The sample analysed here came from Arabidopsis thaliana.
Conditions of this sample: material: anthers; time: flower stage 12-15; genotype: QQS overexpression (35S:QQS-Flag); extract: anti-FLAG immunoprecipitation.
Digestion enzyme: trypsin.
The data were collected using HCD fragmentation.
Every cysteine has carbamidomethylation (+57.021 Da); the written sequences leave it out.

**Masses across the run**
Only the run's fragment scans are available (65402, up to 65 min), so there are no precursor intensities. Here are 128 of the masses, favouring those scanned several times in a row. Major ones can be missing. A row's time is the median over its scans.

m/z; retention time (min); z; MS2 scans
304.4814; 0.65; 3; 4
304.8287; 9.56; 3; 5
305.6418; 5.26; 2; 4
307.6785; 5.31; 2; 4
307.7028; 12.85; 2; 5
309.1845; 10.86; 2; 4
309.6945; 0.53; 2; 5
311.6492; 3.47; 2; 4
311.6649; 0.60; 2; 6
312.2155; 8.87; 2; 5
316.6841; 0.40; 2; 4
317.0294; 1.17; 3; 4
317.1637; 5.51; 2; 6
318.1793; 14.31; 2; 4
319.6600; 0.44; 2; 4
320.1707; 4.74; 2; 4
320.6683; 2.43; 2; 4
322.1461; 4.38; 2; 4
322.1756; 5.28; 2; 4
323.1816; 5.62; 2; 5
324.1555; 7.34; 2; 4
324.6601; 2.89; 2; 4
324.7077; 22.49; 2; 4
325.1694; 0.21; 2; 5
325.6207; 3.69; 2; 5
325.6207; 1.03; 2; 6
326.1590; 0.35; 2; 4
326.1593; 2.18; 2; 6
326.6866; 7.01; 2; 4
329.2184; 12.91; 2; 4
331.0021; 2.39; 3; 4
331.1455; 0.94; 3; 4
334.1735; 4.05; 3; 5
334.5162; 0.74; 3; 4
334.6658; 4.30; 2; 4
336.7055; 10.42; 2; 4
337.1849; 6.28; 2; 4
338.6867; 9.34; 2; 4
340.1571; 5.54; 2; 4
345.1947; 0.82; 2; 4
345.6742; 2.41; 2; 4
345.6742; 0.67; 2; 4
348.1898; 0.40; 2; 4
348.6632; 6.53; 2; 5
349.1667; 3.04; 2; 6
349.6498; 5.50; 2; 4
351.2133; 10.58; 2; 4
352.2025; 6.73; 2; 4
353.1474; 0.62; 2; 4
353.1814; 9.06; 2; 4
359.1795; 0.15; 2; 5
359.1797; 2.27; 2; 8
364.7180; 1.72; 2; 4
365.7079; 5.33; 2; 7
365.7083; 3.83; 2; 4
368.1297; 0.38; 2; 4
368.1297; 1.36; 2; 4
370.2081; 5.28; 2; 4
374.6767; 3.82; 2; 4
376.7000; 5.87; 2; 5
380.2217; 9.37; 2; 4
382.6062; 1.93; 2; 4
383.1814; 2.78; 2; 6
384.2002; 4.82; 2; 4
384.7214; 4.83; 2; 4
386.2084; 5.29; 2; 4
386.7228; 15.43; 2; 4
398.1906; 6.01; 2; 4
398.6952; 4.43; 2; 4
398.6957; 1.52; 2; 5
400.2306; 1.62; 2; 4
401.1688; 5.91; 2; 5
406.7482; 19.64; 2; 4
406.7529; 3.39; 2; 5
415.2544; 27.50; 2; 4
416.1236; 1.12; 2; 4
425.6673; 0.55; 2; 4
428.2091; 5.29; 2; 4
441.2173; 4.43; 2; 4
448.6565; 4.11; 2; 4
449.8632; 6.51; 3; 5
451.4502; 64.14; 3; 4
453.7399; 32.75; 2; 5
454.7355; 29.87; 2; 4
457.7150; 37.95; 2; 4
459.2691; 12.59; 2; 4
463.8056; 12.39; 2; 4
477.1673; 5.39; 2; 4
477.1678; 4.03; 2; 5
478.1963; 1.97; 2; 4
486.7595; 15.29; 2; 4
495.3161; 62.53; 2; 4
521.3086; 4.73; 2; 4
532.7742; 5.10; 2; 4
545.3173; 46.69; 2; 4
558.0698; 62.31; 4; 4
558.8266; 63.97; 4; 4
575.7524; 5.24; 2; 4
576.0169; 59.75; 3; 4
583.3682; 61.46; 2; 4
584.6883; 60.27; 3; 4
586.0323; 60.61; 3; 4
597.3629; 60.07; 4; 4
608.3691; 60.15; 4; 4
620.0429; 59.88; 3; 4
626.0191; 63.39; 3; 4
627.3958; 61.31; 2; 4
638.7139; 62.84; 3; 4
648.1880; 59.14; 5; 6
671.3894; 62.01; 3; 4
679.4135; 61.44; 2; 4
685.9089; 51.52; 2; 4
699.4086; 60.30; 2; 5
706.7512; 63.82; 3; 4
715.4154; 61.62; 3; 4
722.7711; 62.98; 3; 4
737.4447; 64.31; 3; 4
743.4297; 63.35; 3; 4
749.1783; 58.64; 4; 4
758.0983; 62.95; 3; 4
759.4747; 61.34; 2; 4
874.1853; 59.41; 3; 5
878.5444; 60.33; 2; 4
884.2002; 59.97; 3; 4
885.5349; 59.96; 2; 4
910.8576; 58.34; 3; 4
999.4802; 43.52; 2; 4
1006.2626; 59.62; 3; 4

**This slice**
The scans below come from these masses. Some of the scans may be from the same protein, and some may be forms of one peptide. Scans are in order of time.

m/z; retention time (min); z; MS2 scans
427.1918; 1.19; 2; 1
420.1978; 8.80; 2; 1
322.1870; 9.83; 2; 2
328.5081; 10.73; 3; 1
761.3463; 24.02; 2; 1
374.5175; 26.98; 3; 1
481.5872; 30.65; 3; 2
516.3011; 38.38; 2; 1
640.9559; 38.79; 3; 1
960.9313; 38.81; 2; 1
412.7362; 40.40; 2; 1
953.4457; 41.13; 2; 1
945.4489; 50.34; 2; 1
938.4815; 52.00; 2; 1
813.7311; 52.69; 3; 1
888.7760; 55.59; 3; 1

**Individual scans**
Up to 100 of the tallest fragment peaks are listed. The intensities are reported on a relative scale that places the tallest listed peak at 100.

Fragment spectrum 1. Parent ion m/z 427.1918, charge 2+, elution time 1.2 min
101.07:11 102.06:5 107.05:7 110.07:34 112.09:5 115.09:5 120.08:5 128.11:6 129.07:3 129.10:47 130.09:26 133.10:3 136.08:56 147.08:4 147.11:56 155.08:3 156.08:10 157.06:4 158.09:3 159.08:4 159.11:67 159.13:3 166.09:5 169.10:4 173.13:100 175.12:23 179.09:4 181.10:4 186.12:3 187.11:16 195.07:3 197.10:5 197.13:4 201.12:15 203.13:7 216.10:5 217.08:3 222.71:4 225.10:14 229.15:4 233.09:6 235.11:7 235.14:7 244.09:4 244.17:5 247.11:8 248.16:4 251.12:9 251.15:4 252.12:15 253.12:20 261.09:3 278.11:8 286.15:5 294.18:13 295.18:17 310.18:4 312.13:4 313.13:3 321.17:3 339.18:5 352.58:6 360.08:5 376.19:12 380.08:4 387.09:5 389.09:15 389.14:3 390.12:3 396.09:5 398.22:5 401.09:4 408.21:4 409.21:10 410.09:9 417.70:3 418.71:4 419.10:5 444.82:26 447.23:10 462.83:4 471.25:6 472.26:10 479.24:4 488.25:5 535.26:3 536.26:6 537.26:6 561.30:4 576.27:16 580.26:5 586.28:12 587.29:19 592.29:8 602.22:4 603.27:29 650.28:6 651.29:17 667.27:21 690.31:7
Assigned peaks:
- immonium Y, 136.08
- y1, 175.12
- y6, 576.27
- y4, 376.19
- y5, 447.23
- b2, 278.11
- y7, 690.31
- immonium R-17, 112.09
- immonium E, 102.06
- b2-17, 261.09
- b3-17, 390.12
- y1-17, 158.09
- b3-18, 389.14
Peptide: YNEASGGR
Est. probability: 80%
Competing matches: something else [20%]
Protein: Tubulin beta-5 chain (TUBB5, P29513) (or a close relative), if the peptide is right

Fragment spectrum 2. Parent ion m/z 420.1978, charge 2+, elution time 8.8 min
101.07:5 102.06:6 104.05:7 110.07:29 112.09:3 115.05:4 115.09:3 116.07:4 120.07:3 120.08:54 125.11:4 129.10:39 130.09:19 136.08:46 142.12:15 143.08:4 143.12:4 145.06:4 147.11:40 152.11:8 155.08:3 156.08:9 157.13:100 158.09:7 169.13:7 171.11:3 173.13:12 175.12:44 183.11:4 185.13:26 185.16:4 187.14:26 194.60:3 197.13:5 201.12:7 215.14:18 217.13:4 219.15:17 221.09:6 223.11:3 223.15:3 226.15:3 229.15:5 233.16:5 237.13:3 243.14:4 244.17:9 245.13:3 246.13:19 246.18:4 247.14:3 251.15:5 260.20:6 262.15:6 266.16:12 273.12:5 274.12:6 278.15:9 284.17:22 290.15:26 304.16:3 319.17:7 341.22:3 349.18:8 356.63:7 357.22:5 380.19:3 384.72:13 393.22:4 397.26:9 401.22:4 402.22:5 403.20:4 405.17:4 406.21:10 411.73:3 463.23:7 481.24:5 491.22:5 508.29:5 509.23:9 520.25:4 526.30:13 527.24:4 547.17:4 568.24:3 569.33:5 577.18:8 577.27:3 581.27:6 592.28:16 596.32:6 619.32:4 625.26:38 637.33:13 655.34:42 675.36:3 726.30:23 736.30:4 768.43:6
Assigned peaks:
- immonium Y, 136.08
- y1, 175.12
- y5, 625.26
- a2, 187.14
- y2, 290.15
- y6, 726.30
- b2, 215.14
- a3, 244.17
- y1-17, 158.09
- b2-18, 197.13
- y2-17, 273.12
- y3, 405.17
- y4, 568.24
- immonium R-17, 112.09
Peptide: LTGYDDR
Est. probability: 99%
Protein: Putative retroelement pol polyprotein (At2g06950, Q9SLL4)

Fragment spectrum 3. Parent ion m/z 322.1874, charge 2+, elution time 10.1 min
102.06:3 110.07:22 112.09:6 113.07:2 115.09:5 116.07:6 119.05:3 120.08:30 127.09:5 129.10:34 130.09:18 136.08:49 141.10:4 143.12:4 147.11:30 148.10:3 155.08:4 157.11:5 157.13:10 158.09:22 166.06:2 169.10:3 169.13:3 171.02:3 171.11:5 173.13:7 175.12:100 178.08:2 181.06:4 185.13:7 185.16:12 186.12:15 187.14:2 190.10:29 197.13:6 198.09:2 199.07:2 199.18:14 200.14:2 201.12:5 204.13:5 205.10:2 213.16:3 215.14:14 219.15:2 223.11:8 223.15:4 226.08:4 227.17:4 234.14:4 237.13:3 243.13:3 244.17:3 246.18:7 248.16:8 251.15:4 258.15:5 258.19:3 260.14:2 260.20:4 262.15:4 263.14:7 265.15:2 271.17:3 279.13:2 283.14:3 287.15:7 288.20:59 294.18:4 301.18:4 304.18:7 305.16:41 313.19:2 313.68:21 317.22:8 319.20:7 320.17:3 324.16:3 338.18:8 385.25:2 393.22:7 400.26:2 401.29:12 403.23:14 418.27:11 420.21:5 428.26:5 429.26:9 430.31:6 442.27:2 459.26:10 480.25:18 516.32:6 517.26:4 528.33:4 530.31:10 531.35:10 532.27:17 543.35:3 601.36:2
Assigned peaks: -
Peptide: none found

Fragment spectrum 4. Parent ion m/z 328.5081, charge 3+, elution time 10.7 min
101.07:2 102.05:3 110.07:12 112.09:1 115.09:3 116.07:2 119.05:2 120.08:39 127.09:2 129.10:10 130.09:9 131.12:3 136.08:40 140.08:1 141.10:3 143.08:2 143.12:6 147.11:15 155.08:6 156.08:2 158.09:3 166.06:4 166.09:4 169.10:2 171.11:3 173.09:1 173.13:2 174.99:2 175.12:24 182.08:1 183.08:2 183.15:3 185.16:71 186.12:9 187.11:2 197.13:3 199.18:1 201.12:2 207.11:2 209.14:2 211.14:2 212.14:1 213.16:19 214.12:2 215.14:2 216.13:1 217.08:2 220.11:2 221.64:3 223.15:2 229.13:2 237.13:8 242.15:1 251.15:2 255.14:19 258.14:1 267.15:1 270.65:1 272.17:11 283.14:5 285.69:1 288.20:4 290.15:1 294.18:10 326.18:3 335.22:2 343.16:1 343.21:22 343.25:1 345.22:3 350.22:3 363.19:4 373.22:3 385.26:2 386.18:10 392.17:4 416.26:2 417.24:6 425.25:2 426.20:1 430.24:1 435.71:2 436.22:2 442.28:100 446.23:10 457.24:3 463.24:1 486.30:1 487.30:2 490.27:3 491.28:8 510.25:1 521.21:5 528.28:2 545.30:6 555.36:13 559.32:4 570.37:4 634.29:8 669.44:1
Assigned peaks:
- a2, 185.16
- y1, 175.12
- b2, 213.16
- immonium H, 110.07
- y6(2+), 386.18
- y5, 634.29
- y4, 521.21
- y3, 392.17
- y1-17, 158.09
- b3, 350.22
- immonium E, 102.05
- y7(2+), 435.71
- immonium R-17, 112.09
Peptide: LVHIEGCR
Est. probability: 98%
Protein: Protein REDUCED CHLOROPLAST COVERAGE 1 (REC1, F4HS99)

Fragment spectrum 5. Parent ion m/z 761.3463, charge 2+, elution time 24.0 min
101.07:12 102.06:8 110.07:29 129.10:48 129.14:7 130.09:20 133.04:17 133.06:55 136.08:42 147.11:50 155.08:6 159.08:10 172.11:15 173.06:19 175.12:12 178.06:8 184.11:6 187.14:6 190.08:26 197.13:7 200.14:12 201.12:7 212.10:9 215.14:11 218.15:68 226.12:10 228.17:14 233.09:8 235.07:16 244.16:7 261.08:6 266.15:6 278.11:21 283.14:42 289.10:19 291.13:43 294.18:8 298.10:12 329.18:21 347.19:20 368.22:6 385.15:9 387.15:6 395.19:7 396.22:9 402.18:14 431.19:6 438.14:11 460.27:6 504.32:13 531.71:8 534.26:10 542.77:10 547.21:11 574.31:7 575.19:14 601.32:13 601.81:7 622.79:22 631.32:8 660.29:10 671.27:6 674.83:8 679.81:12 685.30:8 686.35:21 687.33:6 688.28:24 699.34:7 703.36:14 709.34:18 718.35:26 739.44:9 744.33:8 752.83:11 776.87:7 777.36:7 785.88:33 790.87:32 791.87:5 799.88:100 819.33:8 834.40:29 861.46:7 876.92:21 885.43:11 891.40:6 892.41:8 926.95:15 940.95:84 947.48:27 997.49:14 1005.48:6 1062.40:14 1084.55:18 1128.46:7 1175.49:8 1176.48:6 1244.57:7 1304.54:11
Assigned peaks:
- y2, 218.15
- y1, 147.11
- y1-18, 129.10
- immonium Y, 136.08
- immonium H, 110.07
- y7, 834.40
- y8, 947.48
- b5, 688.28
- y10(2+), 622.79
- y3-18, 329.18
- b2, 278.11
- y3, 347.19
- y1-17, 130.09
- y9, 1084.55
- immonium C(cam), 133.04
- y6, 703.36
- b4, 575.19
- y11(2+), 679.81
- y2-18, 200.14
- b3, 438.14
- prec-17(2+), 752.83
- a4, 547.21
- b10, 1304.54
- y9-17(2+), 534.26
- y9(2+), 542.77
- a5, 660.29
- b6, 819.33
- b9, 1175.49
- immonium E, 102.06
- b8(2+), 531.71
- y10, 1244.57
- y2-17, 201.12
- y5, 574.31
- b2-17, 261.08
Peptide: YNCHLMENIEAK
Est. probability: 99%
Protein: Isopentenyl-diphosphate Delta-isomerase II, chloroplastic (IPP2, Q42553)

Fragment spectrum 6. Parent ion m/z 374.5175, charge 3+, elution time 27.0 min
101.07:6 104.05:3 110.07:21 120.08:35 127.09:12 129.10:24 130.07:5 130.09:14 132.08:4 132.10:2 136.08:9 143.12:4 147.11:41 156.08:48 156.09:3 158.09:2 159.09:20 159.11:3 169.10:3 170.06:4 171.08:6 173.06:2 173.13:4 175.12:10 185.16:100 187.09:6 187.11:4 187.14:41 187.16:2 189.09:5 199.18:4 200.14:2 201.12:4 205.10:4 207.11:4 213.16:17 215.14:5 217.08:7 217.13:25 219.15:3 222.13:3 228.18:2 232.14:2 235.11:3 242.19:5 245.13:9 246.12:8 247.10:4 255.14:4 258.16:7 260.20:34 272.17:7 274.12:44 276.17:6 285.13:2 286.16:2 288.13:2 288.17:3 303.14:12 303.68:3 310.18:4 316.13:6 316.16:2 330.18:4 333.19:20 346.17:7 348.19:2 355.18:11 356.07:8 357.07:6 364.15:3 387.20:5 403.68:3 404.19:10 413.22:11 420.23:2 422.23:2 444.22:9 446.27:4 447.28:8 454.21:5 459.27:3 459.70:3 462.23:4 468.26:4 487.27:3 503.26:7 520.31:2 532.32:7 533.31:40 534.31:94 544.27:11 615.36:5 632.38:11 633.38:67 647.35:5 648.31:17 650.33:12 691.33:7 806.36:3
Assigned peaks:
- a2, 187.14
- immonium F, 120.08
- immonium H, 110.07
- y4, 544.27
- y3, 413.22
- y1, 175.12
- y5, 691.33
- y2-18, 258.16
- y5(2+), 346.17
- y2, 276.17
- b2, 215.14
- y7(2+), 454.21
- y3(2+), 207.11
- immonium M, 104.05
- y6, 806.36
- y6(2+), 403.68
- y1-17, 158.09
Peptide: TLTDFMHTR
Est. probability: 99%
Protein: Protein REDUCED CHLOROPLAST COVERAGE 1 (REC1, F4HS99) (or a close relative)

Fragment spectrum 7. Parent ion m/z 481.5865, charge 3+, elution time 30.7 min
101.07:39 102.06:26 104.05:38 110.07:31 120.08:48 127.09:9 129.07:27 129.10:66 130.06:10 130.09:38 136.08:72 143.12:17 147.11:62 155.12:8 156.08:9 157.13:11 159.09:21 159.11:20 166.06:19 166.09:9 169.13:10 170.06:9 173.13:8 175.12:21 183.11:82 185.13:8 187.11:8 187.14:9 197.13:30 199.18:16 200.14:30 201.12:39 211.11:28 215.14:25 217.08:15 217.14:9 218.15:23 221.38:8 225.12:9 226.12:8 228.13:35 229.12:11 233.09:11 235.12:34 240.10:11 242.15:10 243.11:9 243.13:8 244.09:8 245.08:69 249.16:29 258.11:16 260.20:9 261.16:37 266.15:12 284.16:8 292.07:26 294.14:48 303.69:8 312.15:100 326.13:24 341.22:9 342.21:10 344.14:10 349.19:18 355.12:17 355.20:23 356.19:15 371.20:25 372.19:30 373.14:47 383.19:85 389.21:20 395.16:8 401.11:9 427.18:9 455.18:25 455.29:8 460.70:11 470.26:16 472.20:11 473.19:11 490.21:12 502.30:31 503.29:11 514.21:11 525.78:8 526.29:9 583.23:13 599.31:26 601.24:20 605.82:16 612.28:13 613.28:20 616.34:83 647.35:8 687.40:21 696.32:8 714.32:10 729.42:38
Assigned peaks:
- y5, 616.34
- y1-18, 129.10
- y1, 147.11
- int(DEQ), 373.14
- immonium Q, 101.07
- a2, 201.12
- y1-17, 130.09
- y6, 729.42
- y2, 261.16
- y4, 502.30
- y3-17, 372.19
- b2-18, 211.11
- a1, 102.06
- y5-17, 599.31
- b4-18, 455.18
- y3-18, 371.20
- b3-18, 326.13
- y3, 389.21
- b5, 601.24
- int(DEQ-18), 355.12
- int(NIQ), 356.19
- b5-18, 583.23
- int(VDEQ), 472.20
- b2, 229.12
- b4, 473.19
- b3, 344.14
- b6, 714.32
- int(ILN), 341.22
- b6-18, 696.32
Peptide: EVDEQILNIQNK
Est. probability: 99%
Protein: Tubulin beta-5 chain (TUBB5, P29513)

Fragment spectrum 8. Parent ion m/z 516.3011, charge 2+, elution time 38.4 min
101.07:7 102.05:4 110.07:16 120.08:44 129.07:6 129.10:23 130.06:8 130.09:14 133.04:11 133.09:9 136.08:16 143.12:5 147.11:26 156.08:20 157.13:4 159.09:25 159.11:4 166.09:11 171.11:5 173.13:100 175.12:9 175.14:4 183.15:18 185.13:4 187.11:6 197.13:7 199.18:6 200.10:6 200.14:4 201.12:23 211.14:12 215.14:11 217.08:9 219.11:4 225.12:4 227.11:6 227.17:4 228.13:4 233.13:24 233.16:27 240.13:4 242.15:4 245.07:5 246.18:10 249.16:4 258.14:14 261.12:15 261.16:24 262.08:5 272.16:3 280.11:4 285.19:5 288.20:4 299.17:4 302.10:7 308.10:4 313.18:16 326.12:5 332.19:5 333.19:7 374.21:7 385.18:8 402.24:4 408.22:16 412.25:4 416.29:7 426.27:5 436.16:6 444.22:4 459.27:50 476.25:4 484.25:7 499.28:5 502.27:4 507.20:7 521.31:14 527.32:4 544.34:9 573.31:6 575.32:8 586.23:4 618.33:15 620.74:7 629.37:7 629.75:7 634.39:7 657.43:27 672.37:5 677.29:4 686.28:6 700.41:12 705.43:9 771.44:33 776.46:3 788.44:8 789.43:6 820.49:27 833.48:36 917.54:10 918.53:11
Assigned peaks:
- immonium F, 120.08
- y8, 771.44
- a2, 233.16
- b2, 261.16
- y7, 700.41
- y9, 918.53
- y1, 175.12
- y6, 629.37
- b3, 332.19
- y4, 402.24
Peptide: IFAALNGLGR
Est. probability: 98%
Protein: Putative retroelement pol polyprotein (At2g06950, Q9SLL4)
Another precursor seems to contribute: LPYLQAVVK, 2+, precursor 515.82. Ions: y1 147.11, b2 211.14, y2 246.18, b3 374.21, y4 416.29, y5 544.34, y6 657.43, y7 820.49, y8 917.54

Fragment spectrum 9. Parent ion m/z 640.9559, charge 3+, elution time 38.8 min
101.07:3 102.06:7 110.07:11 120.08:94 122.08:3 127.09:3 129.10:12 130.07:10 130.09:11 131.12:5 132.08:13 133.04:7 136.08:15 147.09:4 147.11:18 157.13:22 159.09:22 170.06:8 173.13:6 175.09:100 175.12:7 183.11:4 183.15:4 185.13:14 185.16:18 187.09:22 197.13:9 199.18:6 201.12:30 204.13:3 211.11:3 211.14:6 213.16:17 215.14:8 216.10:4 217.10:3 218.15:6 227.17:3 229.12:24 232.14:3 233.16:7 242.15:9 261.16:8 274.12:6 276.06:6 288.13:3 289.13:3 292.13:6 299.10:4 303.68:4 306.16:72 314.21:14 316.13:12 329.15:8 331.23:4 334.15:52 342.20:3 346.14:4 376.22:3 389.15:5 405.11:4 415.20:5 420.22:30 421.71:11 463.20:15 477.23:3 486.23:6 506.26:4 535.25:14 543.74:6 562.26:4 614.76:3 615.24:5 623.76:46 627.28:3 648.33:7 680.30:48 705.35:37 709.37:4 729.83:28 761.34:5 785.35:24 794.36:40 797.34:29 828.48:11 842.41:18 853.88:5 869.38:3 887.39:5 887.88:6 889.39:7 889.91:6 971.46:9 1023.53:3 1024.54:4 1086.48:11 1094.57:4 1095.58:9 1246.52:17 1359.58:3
Assigned peaks:
- immonium F, 120.08
- a2, 306.16
- b2, 334.15
- y12(2+), 680.30
- y11(2+), 623.76
- y14(2+), 794.36
- y7, 705.35
- int(EV-28), 201.12
- y4, 420.22
- y13(2+), 729.83
- y14-18(2+), 785.35
- int(EV), 229.12
- immonium W, 159.09
- y8, 842.41
- int(VI-28), 185.16
- int(VI), 213.16
- y11, 1246.52
- b3, 463.20
- y5, 535.25
- int(WE), 316.13
- y10, 1086.48
- y8(2+), 421.71
- immonium H, 110.07
- y9, 971.46
- immonium E, 102.06
- immonium C(cam), 133.04
- y1, 175.12
- y6, 648.33
- y10(2+), 543.74
- int(CD), 276.06
- y9(2+), 486.23
- int(IC), 274.12
- y11-17(2+), 615.24
- int(WEV), 415.20
- y15(2+), 887.39
- int(ICD), 389.15
- int(CDE), 405.11
- b4, 562.26
- y12, 1359.58
- y9-18(2+), 477.23
- y2, 232.14
- int(EV-18), 211.11
- int(EVI), 342.20
- y11-18(2+), 614.76
- int(WE-28), 288.13
Peptide: FWEVICDEHGIDSTGR
Est. probability: 99%
Protein: Tubulin beta-5 chain (TUBB5, P29513)

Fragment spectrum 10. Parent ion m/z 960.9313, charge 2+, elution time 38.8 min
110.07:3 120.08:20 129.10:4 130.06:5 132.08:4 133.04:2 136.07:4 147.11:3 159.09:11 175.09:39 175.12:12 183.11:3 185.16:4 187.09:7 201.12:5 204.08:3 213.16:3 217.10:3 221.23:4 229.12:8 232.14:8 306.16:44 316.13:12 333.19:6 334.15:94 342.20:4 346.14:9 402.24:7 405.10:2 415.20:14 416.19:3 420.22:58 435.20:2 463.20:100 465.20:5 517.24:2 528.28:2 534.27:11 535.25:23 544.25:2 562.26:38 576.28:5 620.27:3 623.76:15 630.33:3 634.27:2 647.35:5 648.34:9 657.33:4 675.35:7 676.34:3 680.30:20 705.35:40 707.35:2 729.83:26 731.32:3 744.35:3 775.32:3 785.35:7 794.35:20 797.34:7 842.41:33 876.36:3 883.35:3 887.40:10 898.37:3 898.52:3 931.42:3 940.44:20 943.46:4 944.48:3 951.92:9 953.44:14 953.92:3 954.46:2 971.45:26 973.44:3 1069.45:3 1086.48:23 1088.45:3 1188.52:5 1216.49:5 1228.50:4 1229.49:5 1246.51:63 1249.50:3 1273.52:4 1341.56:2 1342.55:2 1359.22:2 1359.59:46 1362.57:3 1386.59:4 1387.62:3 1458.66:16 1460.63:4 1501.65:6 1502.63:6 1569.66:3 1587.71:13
The same neutral mass as scan 9, at another charge and at about the same time. Shared peaks include that scan's y10, y11, y11(2+), y12, y12(2+), y13(2+), y14(2+) and y15(2+).
Assigned peaks:
- b3, 463.20
- b2, 334.15
- y11, 1246.51
- y4, 420.22
- y12, 1359.59
- a2, 306.16
- y7, 705.35
- b4, 562.26
- y8, 842.41
- y9, 971.45
- y13(2+), 729.83
- y10, 1086.48
- y5, 535.25
- y12(2+), 680.30
- immonium F, 120.08
- y14(2+), 794.35
- y13, 1458.66
- y11(2+), 623.76
- int(WEV), 415.20
- y9-18, 953.44
- y14, 1587.71
- int(WE), 316.13
- y1, 175.12
- a4, 534.27
- immonium W, 159.09
- y15(2+), 887.40
- prec-18(2+), 951.92
- y6, 648.34
- y2, 232.14
- int(EV), 229.12
- b5, 675.35
- y14-18(2+), 785.35
- y3, 333.19
- b12, 1501.65
- a5, 647.35
- y11-17, 1229.49
- int(EV-28), 201.12
- int(VI-28), 185.16
- b10, 1273.52
- int(EVI), 342.20
- b5-18, 657.33
- y11-18, 1228.50
- immonium H, 110.07
- int(VI), 213.16
- y10-17, 1069.45
- immonium C(cam), 133.04
- y12-17, 1342.55
- int(CDE), 405.10
- int(WEVI), 528.28
- y5-18, 517.24
- a3, 435.20
Peptide: FWEVICDEHGIDSTGR
Est. probability: 99%
Protein: Tubulin beta-5 chain (TUBB5, P29513)

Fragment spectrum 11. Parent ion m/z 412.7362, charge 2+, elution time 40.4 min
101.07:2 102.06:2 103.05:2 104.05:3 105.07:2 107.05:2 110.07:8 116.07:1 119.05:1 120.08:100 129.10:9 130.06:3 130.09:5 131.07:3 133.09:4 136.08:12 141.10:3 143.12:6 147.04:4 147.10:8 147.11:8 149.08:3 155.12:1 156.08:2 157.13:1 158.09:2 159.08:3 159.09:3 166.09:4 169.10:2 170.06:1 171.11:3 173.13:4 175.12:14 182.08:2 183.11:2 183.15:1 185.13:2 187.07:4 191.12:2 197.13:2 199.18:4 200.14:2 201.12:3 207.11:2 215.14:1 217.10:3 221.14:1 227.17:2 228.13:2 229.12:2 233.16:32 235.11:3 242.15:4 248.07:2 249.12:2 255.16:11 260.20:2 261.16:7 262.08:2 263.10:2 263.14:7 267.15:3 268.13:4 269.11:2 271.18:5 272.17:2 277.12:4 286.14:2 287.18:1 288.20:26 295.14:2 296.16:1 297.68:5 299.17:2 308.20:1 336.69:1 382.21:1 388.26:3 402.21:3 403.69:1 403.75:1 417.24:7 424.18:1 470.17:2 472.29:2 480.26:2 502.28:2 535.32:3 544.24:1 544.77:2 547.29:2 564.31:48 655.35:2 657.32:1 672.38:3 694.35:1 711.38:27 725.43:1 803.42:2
Assigned peaks: -
Peptide: unassigned

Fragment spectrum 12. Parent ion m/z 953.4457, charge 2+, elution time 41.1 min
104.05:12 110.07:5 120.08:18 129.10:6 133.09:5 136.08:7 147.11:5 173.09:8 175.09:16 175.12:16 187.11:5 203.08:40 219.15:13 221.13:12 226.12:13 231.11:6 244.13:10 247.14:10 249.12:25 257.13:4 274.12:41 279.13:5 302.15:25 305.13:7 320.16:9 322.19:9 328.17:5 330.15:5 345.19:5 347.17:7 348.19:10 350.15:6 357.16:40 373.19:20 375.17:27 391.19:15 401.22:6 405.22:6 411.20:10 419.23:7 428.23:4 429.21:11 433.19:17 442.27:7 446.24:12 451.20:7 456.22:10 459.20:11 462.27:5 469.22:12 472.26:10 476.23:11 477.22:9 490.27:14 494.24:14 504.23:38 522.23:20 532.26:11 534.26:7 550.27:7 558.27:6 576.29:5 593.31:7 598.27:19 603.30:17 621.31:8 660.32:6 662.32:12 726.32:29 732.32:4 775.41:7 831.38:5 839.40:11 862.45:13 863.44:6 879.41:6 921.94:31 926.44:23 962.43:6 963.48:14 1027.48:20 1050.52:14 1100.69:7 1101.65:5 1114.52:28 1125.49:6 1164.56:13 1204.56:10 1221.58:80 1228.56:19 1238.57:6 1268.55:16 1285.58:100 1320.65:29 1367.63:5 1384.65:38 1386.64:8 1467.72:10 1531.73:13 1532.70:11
Assigned peaks:
- y11, 1285.58
- y11-64, 1221.58
- b3, 274.12
- b4-18, 357.16
- b2, 203.08
- y12, 1384.65
- b5-18, 504.23
- y12-64, 1320.65
- y5, 726.32
- y9, 1114.52
- b4, 375.17
- int(ATF-18), 302.15
- int(TF), 249.12
- y7, 926.44
- b5, 522.23
- y8, 1027.48
- y10, 1228.56
- y4, 598.27
- immonium F, 120.08
- b6-18, 603.30
- a2, 175.09
- y1, 175.12
- y11-17, 1268.55
- y9-64, 1050.52
- y8-64, 963.48
- a5, 494.24
- y13, 1531.73
- int(AAT-18), 226.12
- y10-64, 1164.56
- int(FV-28), 219.15
- y3, 469.22
- immonium M, 104.05
- int(TF-28), 221.13
- y5-64, 662.32
- y6, 839.40
- y13-64, 1467.72
- int(AAT), 244.13
- int(FV), 247.14
- y2, 322.19
- int(ATF), 320.16
- b6, 621.31
- int(AT), 173.09
- y6-64, 775.41
- y4-64, 534.26
- int(ATFV), 419.23
- a6, 593.31
- a4, 347.17
- int(TF-18), 231.11
- b9, 879.41
- b7-18, 660.32
- b10-18, 962.43
- y12-17, 1367.63
Peptide: MAATFVGNSTSIQEM[+15.9949]FR
Est. probability: 99%
Protein: Tubulin beta-5 chain (TUBB5, P29513)

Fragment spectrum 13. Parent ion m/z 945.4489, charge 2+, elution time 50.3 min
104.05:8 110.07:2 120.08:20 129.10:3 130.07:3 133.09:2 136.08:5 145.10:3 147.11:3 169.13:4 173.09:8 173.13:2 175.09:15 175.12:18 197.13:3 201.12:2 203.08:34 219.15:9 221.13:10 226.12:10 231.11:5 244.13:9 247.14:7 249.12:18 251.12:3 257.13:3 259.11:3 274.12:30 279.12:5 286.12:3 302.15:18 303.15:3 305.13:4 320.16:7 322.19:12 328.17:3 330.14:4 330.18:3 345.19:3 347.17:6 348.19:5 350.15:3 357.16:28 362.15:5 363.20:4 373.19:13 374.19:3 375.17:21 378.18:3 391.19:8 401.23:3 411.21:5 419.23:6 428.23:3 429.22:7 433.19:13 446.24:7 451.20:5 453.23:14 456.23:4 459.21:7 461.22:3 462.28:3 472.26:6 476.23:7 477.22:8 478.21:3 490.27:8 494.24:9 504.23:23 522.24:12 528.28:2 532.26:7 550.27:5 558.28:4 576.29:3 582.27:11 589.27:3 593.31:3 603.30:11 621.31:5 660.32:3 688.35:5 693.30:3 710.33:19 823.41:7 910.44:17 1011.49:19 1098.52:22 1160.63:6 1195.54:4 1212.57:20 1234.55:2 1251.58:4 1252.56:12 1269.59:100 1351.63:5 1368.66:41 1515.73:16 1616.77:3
Compared with scan 12, this peptide measures about 15.99 Da lighter. Shared peaks include scan 12's b2, b3, b4, b5, b6, y1 and y2. Shifted by that mass: that scan's y3 to 453.23, y4 to 582.27, y5 to 710.33, y6 to 823.41, y7 to 910.44.
Assigned peaks:
- y11, 1269.59
- y12, 1368.66
- b2, 203.08
- b3, 274.12
- b4-18, 357.16
- b5-18, 504.23
- y9, 1098.52
- b4, 375.17
- immonium F, 120.08
- y10, 1212.57
- y8, 1011.49
- y5, 710.33
- int(TF), 249.12
- int(ATF-18), 302.15
- y1, 175.12
- y7, 910.44
- y13, 1515.73
- a2, 175.09
- y3, 453.23
- b5, 522.24
- y11-17, 1252.56
- y2, 322.19
- b6-18, 603.30
- y4, 582.27
- int(TF-28), 221.13
- int(AAT-18), 226.12
- a5, 494.24
- int(FV-28), 219.15
- int(AAT), 244.13
- immonium M, 104.05
- int(AT), 173.09
- y6, 823.41
- int(ATF), 320.16
- int(FV), 247.14
- int(ATFV), 419.23
- a4, 347.17
- int(TFV), 348.19
- b6, 621.31
- y12-17, 1351.63
- int(MF), 279.12
- int(TF-18), 231.11
- y11-18, 1251.58
- y10-17, 1195.54
- y14, 1616.77
- b7-18, 660.32
- int(AT-28), 145.10
- int(MF-28), 251.12
- a6, 593.31
- int(TFV-18), 330.18
- y5-17, 693.30
- int(SI-28), 173.13
- int(SI), 201.12
Peptide: MAATFVGNSTSIQEMFR
Est. probability: 99%
Protein: Tubulin beta-5 chain (TUBB5, P29513)

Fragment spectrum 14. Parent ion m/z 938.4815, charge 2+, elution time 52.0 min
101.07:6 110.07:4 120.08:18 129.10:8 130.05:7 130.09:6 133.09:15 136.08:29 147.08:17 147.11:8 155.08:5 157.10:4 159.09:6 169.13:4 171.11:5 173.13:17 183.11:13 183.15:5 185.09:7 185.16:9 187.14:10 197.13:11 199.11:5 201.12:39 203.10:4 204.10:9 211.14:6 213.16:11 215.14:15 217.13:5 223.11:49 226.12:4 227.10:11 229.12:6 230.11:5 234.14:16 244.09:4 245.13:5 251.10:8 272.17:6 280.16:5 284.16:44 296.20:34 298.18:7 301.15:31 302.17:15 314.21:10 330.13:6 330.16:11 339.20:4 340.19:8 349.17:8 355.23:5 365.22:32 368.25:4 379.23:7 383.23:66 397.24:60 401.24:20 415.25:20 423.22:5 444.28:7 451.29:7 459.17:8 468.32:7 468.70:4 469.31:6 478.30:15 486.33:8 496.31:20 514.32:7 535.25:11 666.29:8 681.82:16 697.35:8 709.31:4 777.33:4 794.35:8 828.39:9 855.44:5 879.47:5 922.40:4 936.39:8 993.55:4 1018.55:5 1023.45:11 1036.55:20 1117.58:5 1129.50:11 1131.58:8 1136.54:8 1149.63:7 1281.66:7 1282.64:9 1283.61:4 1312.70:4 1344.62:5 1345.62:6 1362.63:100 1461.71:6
Assigned peaks:
- y11, 1362.63
- b4-18, 397.24
- int(SLT-18), 284.16
- b2, 201.12
- b3-18, 296.20
- b4, 415.25
- int(SLTV), 401.24
- b5-18, 496.31
- a2, 173.13
- y11(2+), 681.82
- y2, 234.14
- int(SLT), 302.17
- b2-18, 183.11
- y4, 535.25
- y8, 1023.45
- b3, 314.21
- y1-18, 129.10
- y6, 794.35
- int(PEL), 340.19
- y1, 147.11
- int(PELTQQ), 697.35
- y5, 666.29
- a5, 486.33
- y9, 1136.54
- y3, 349.17
- b5, 514.32
- int(TVP), 298.18
- y1-17, 130.09
- immonium W, 159.09
- immonium Q, 101.07
- y11-17, 1345.62
- y12, 1461.71
- int(TVP-18), 280.16
- y11-18, 1344.62
- y7, 922.40
- y6-17, 777.33
Peptide: ISLTVPELTQQMWDSK
Est. probability: 99%
Protein: Tubulin beta-5 chain (TUBB5, P29513)

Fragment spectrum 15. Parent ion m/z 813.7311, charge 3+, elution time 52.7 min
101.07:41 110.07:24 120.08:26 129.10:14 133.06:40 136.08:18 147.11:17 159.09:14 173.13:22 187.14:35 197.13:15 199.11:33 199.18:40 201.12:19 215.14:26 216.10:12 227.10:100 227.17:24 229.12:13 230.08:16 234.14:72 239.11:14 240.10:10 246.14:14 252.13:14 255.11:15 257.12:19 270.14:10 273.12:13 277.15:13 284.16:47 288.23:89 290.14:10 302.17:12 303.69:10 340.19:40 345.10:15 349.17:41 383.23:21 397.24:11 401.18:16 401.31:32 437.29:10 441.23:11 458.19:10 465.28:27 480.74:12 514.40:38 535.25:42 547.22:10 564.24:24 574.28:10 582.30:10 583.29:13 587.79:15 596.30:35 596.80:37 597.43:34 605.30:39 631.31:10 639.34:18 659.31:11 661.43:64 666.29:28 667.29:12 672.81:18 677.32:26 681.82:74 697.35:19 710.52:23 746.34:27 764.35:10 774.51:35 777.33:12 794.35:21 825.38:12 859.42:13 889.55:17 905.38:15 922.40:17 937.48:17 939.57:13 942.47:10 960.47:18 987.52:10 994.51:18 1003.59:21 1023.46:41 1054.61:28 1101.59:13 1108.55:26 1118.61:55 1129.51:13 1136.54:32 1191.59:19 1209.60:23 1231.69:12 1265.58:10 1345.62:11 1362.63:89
Relative to scan 14, this peptide measures about 563.22 Da heavier. Recurring here: scan 14's y4, y5, y6, y7, y8, y9, y11 and y11(2+). Moved by the same mass: scan 14's b2 to 764.35 (b7 here).
Assigned peaks:
- y11, 1362.63
- y11(2+), 681.82
- y2, 234.14
- int(SLT-18), 284.16
- y4, 535.25
- y8, 1023.46
- immonium Q, 101.07
- y3, 349.17
- int(PEL), 340.19
- y9, 1136.54
- y5, 666.29
- b7-18, 746.34
- b6, 677.32
- b5, 564.24
- y6, 794.35
- int(PELTQQ), 697.35
- y20(2+), 1191.59
- y11-18(2+), 672.81
- immonium Y, 136.08
- b9-18, 960.47
- y1, 147.11
- y7, 922.40
- b4, 401.18
- b3-18, 255.11
- y7-17, 905.38
- immonium W, 159.09
- y1-18, 129.10
- b8-18, 859.42
- b3, 273.12
- y6-17, 777.33
- int(SLT), 302.17
- y11-17, 1345.62
- int(PELT), 441.23
- b6-18, 659.31
- b5-17, 547.22
- b7, 764.35
- y10, 1265.58
Peptide: GSQQYISLTVPELTQQMWDSK
Est. probability: 99%
Protein: Tubulin beta-5 chain (TUBB5, P29513)

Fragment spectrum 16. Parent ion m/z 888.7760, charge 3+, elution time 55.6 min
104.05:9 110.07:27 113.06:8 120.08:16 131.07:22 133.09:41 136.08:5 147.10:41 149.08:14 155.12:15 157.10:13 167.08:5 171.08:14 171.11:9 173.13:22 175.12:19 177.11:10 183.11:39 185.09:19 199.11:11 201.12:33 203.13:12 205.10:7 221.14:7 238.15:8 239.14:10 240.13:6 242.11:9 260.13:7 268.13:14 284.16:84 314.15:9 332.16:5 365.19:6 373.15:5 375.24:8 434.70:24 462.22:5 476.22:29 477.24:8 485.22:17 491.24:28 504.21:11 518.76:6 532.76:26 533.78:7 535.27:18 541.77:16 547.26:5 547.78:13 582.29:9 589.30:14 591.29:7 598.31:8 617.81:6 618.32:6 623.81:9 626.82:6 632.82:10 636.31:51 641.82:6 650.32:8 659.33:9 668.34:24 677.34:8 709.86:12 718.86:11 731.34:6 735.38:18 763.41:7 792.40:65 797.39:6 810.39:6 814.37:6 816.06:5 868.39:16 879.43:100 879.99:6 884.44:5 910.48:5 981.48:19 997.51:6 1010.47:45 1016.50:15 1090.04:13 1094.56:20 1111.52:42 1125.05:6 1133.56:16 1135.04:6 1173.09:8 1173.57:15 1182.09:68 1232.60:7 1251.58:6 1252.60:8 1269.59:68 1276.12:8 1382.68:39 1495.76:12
Assigned peaks:
- y8, 879.43
- b3-18, 284.16
- y12, 1269.59
- y22(2+), 1182.09
- y7, 792.40
- y5, 636.31
- y9, 1010.47
- y10, 1111.52
- b2-18, 183.11
- y13, 1382.68
- b2, 201.12
- immonium H, 110.07
- a2, 173.13
- int(PS), 185.09
- y1, 175.12
- y4, 535.27
- y6, 735.38
- y21(2+), 1133.56
- immonium F, 120.08
- y22-17(2+), 1173.57
- y19(2+), 1016.50
- y20(2+), 1090.04
- int(GV), 157.10
- y14, 1495.76
- int(TP), 199.11
- int(PSFGD), 504.21
- b12-18(2+), 632.82
- immonium M, 104.05
- int(TP-28), 171.11
- int(PSF-18), 314.15
- int(SAT-18), 242.11
- y24(2+), 1276.12
- y3, 375.24
- y23(2+), 1232.60
- int(SAT), 260.13
- b12(2+), 641.82
- int(LNH), 365.19
- y12-18, 1251.58
- int(PS-18), 167.08
- int(PSF), 332.16
- b17-18(2+), 884.44
- y10-18(2+), 547.26
Peptide: LSTPSFGDLNHLISATMSGVTCSLR
Est. probability: 99%
Protein: Tubulin beta-5 chain (TUBB5, P29513) (or a close relative)

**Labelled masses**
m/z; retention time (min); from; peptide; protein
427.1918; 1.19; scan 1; YNEASGGR (uncertain); TUBB5 (or a close relative), if the peptide is right
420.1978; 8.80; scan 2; LTGYDDR; Putative retroelement pol polyprotein (Q9SLL4)
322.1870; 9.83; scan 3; unknown; -
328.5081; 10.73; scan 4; LVHIEGCR; REC1
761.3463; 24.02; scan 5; YNCHLMENIEAK; IPP2
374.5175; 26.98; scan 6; TLTDFMHTR; REC1 (or a close relative)
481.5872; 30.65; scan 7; EVDEQILNIQNK; TUBB5
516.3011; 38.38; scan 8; IFAALNGLGR; Putative retroelement pol polyprotein (Q9SLL4)
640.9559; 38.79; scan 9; FWEVICDEHGIDSTGR; TUBB5
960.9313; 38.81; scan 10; FWEVICDEHGIDSTGR; TUBB5
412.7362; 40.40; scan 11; unknown; -
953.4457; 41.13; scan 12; MAATFVGNSTSIQEM[+15.9949]FR; TUBB5
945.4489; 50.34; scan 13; MAATFVGNSTSIQEMFR; TUBB5
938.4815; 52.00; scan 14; ISLTVPELTQQMWDSK; TUBB5
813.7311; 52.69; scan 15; GSQQYISLTVPELTQQMWDSK; TUBB5
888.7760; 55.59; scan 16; LSTPSFGDLNHLISATMSGVTCSLR; TUBB5 (or a close relative)

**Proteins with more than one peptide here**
- Scans 2 and 8: 2 peptides of Putative retroelement pol polyprotein (At2g06950, Q9SLL4). These scans cover residues 167-176 and 204-210 of its 1402 residues.
- Scans 4 and 6: 2 peptides of Protein REDUCED CHLOROPLAST COVERAGE 1 (REC1, F4HS99). These scans cover residues 222-229 and 705-713 of its 1797 residues. 1 of the peptides could also come from a close relative.
- Scans 7, 9, 10, 12, 13, 14, 15 and 16: 6 peptides of Tubulin beta-5 chain (TUBB5, P29513). These scans cover residues 20-35, 218-242, 278-298, 326-337 and 364-380 of its 449 residues. 1 of the peptides could also come from a close relative. Scan 1 may belong here too.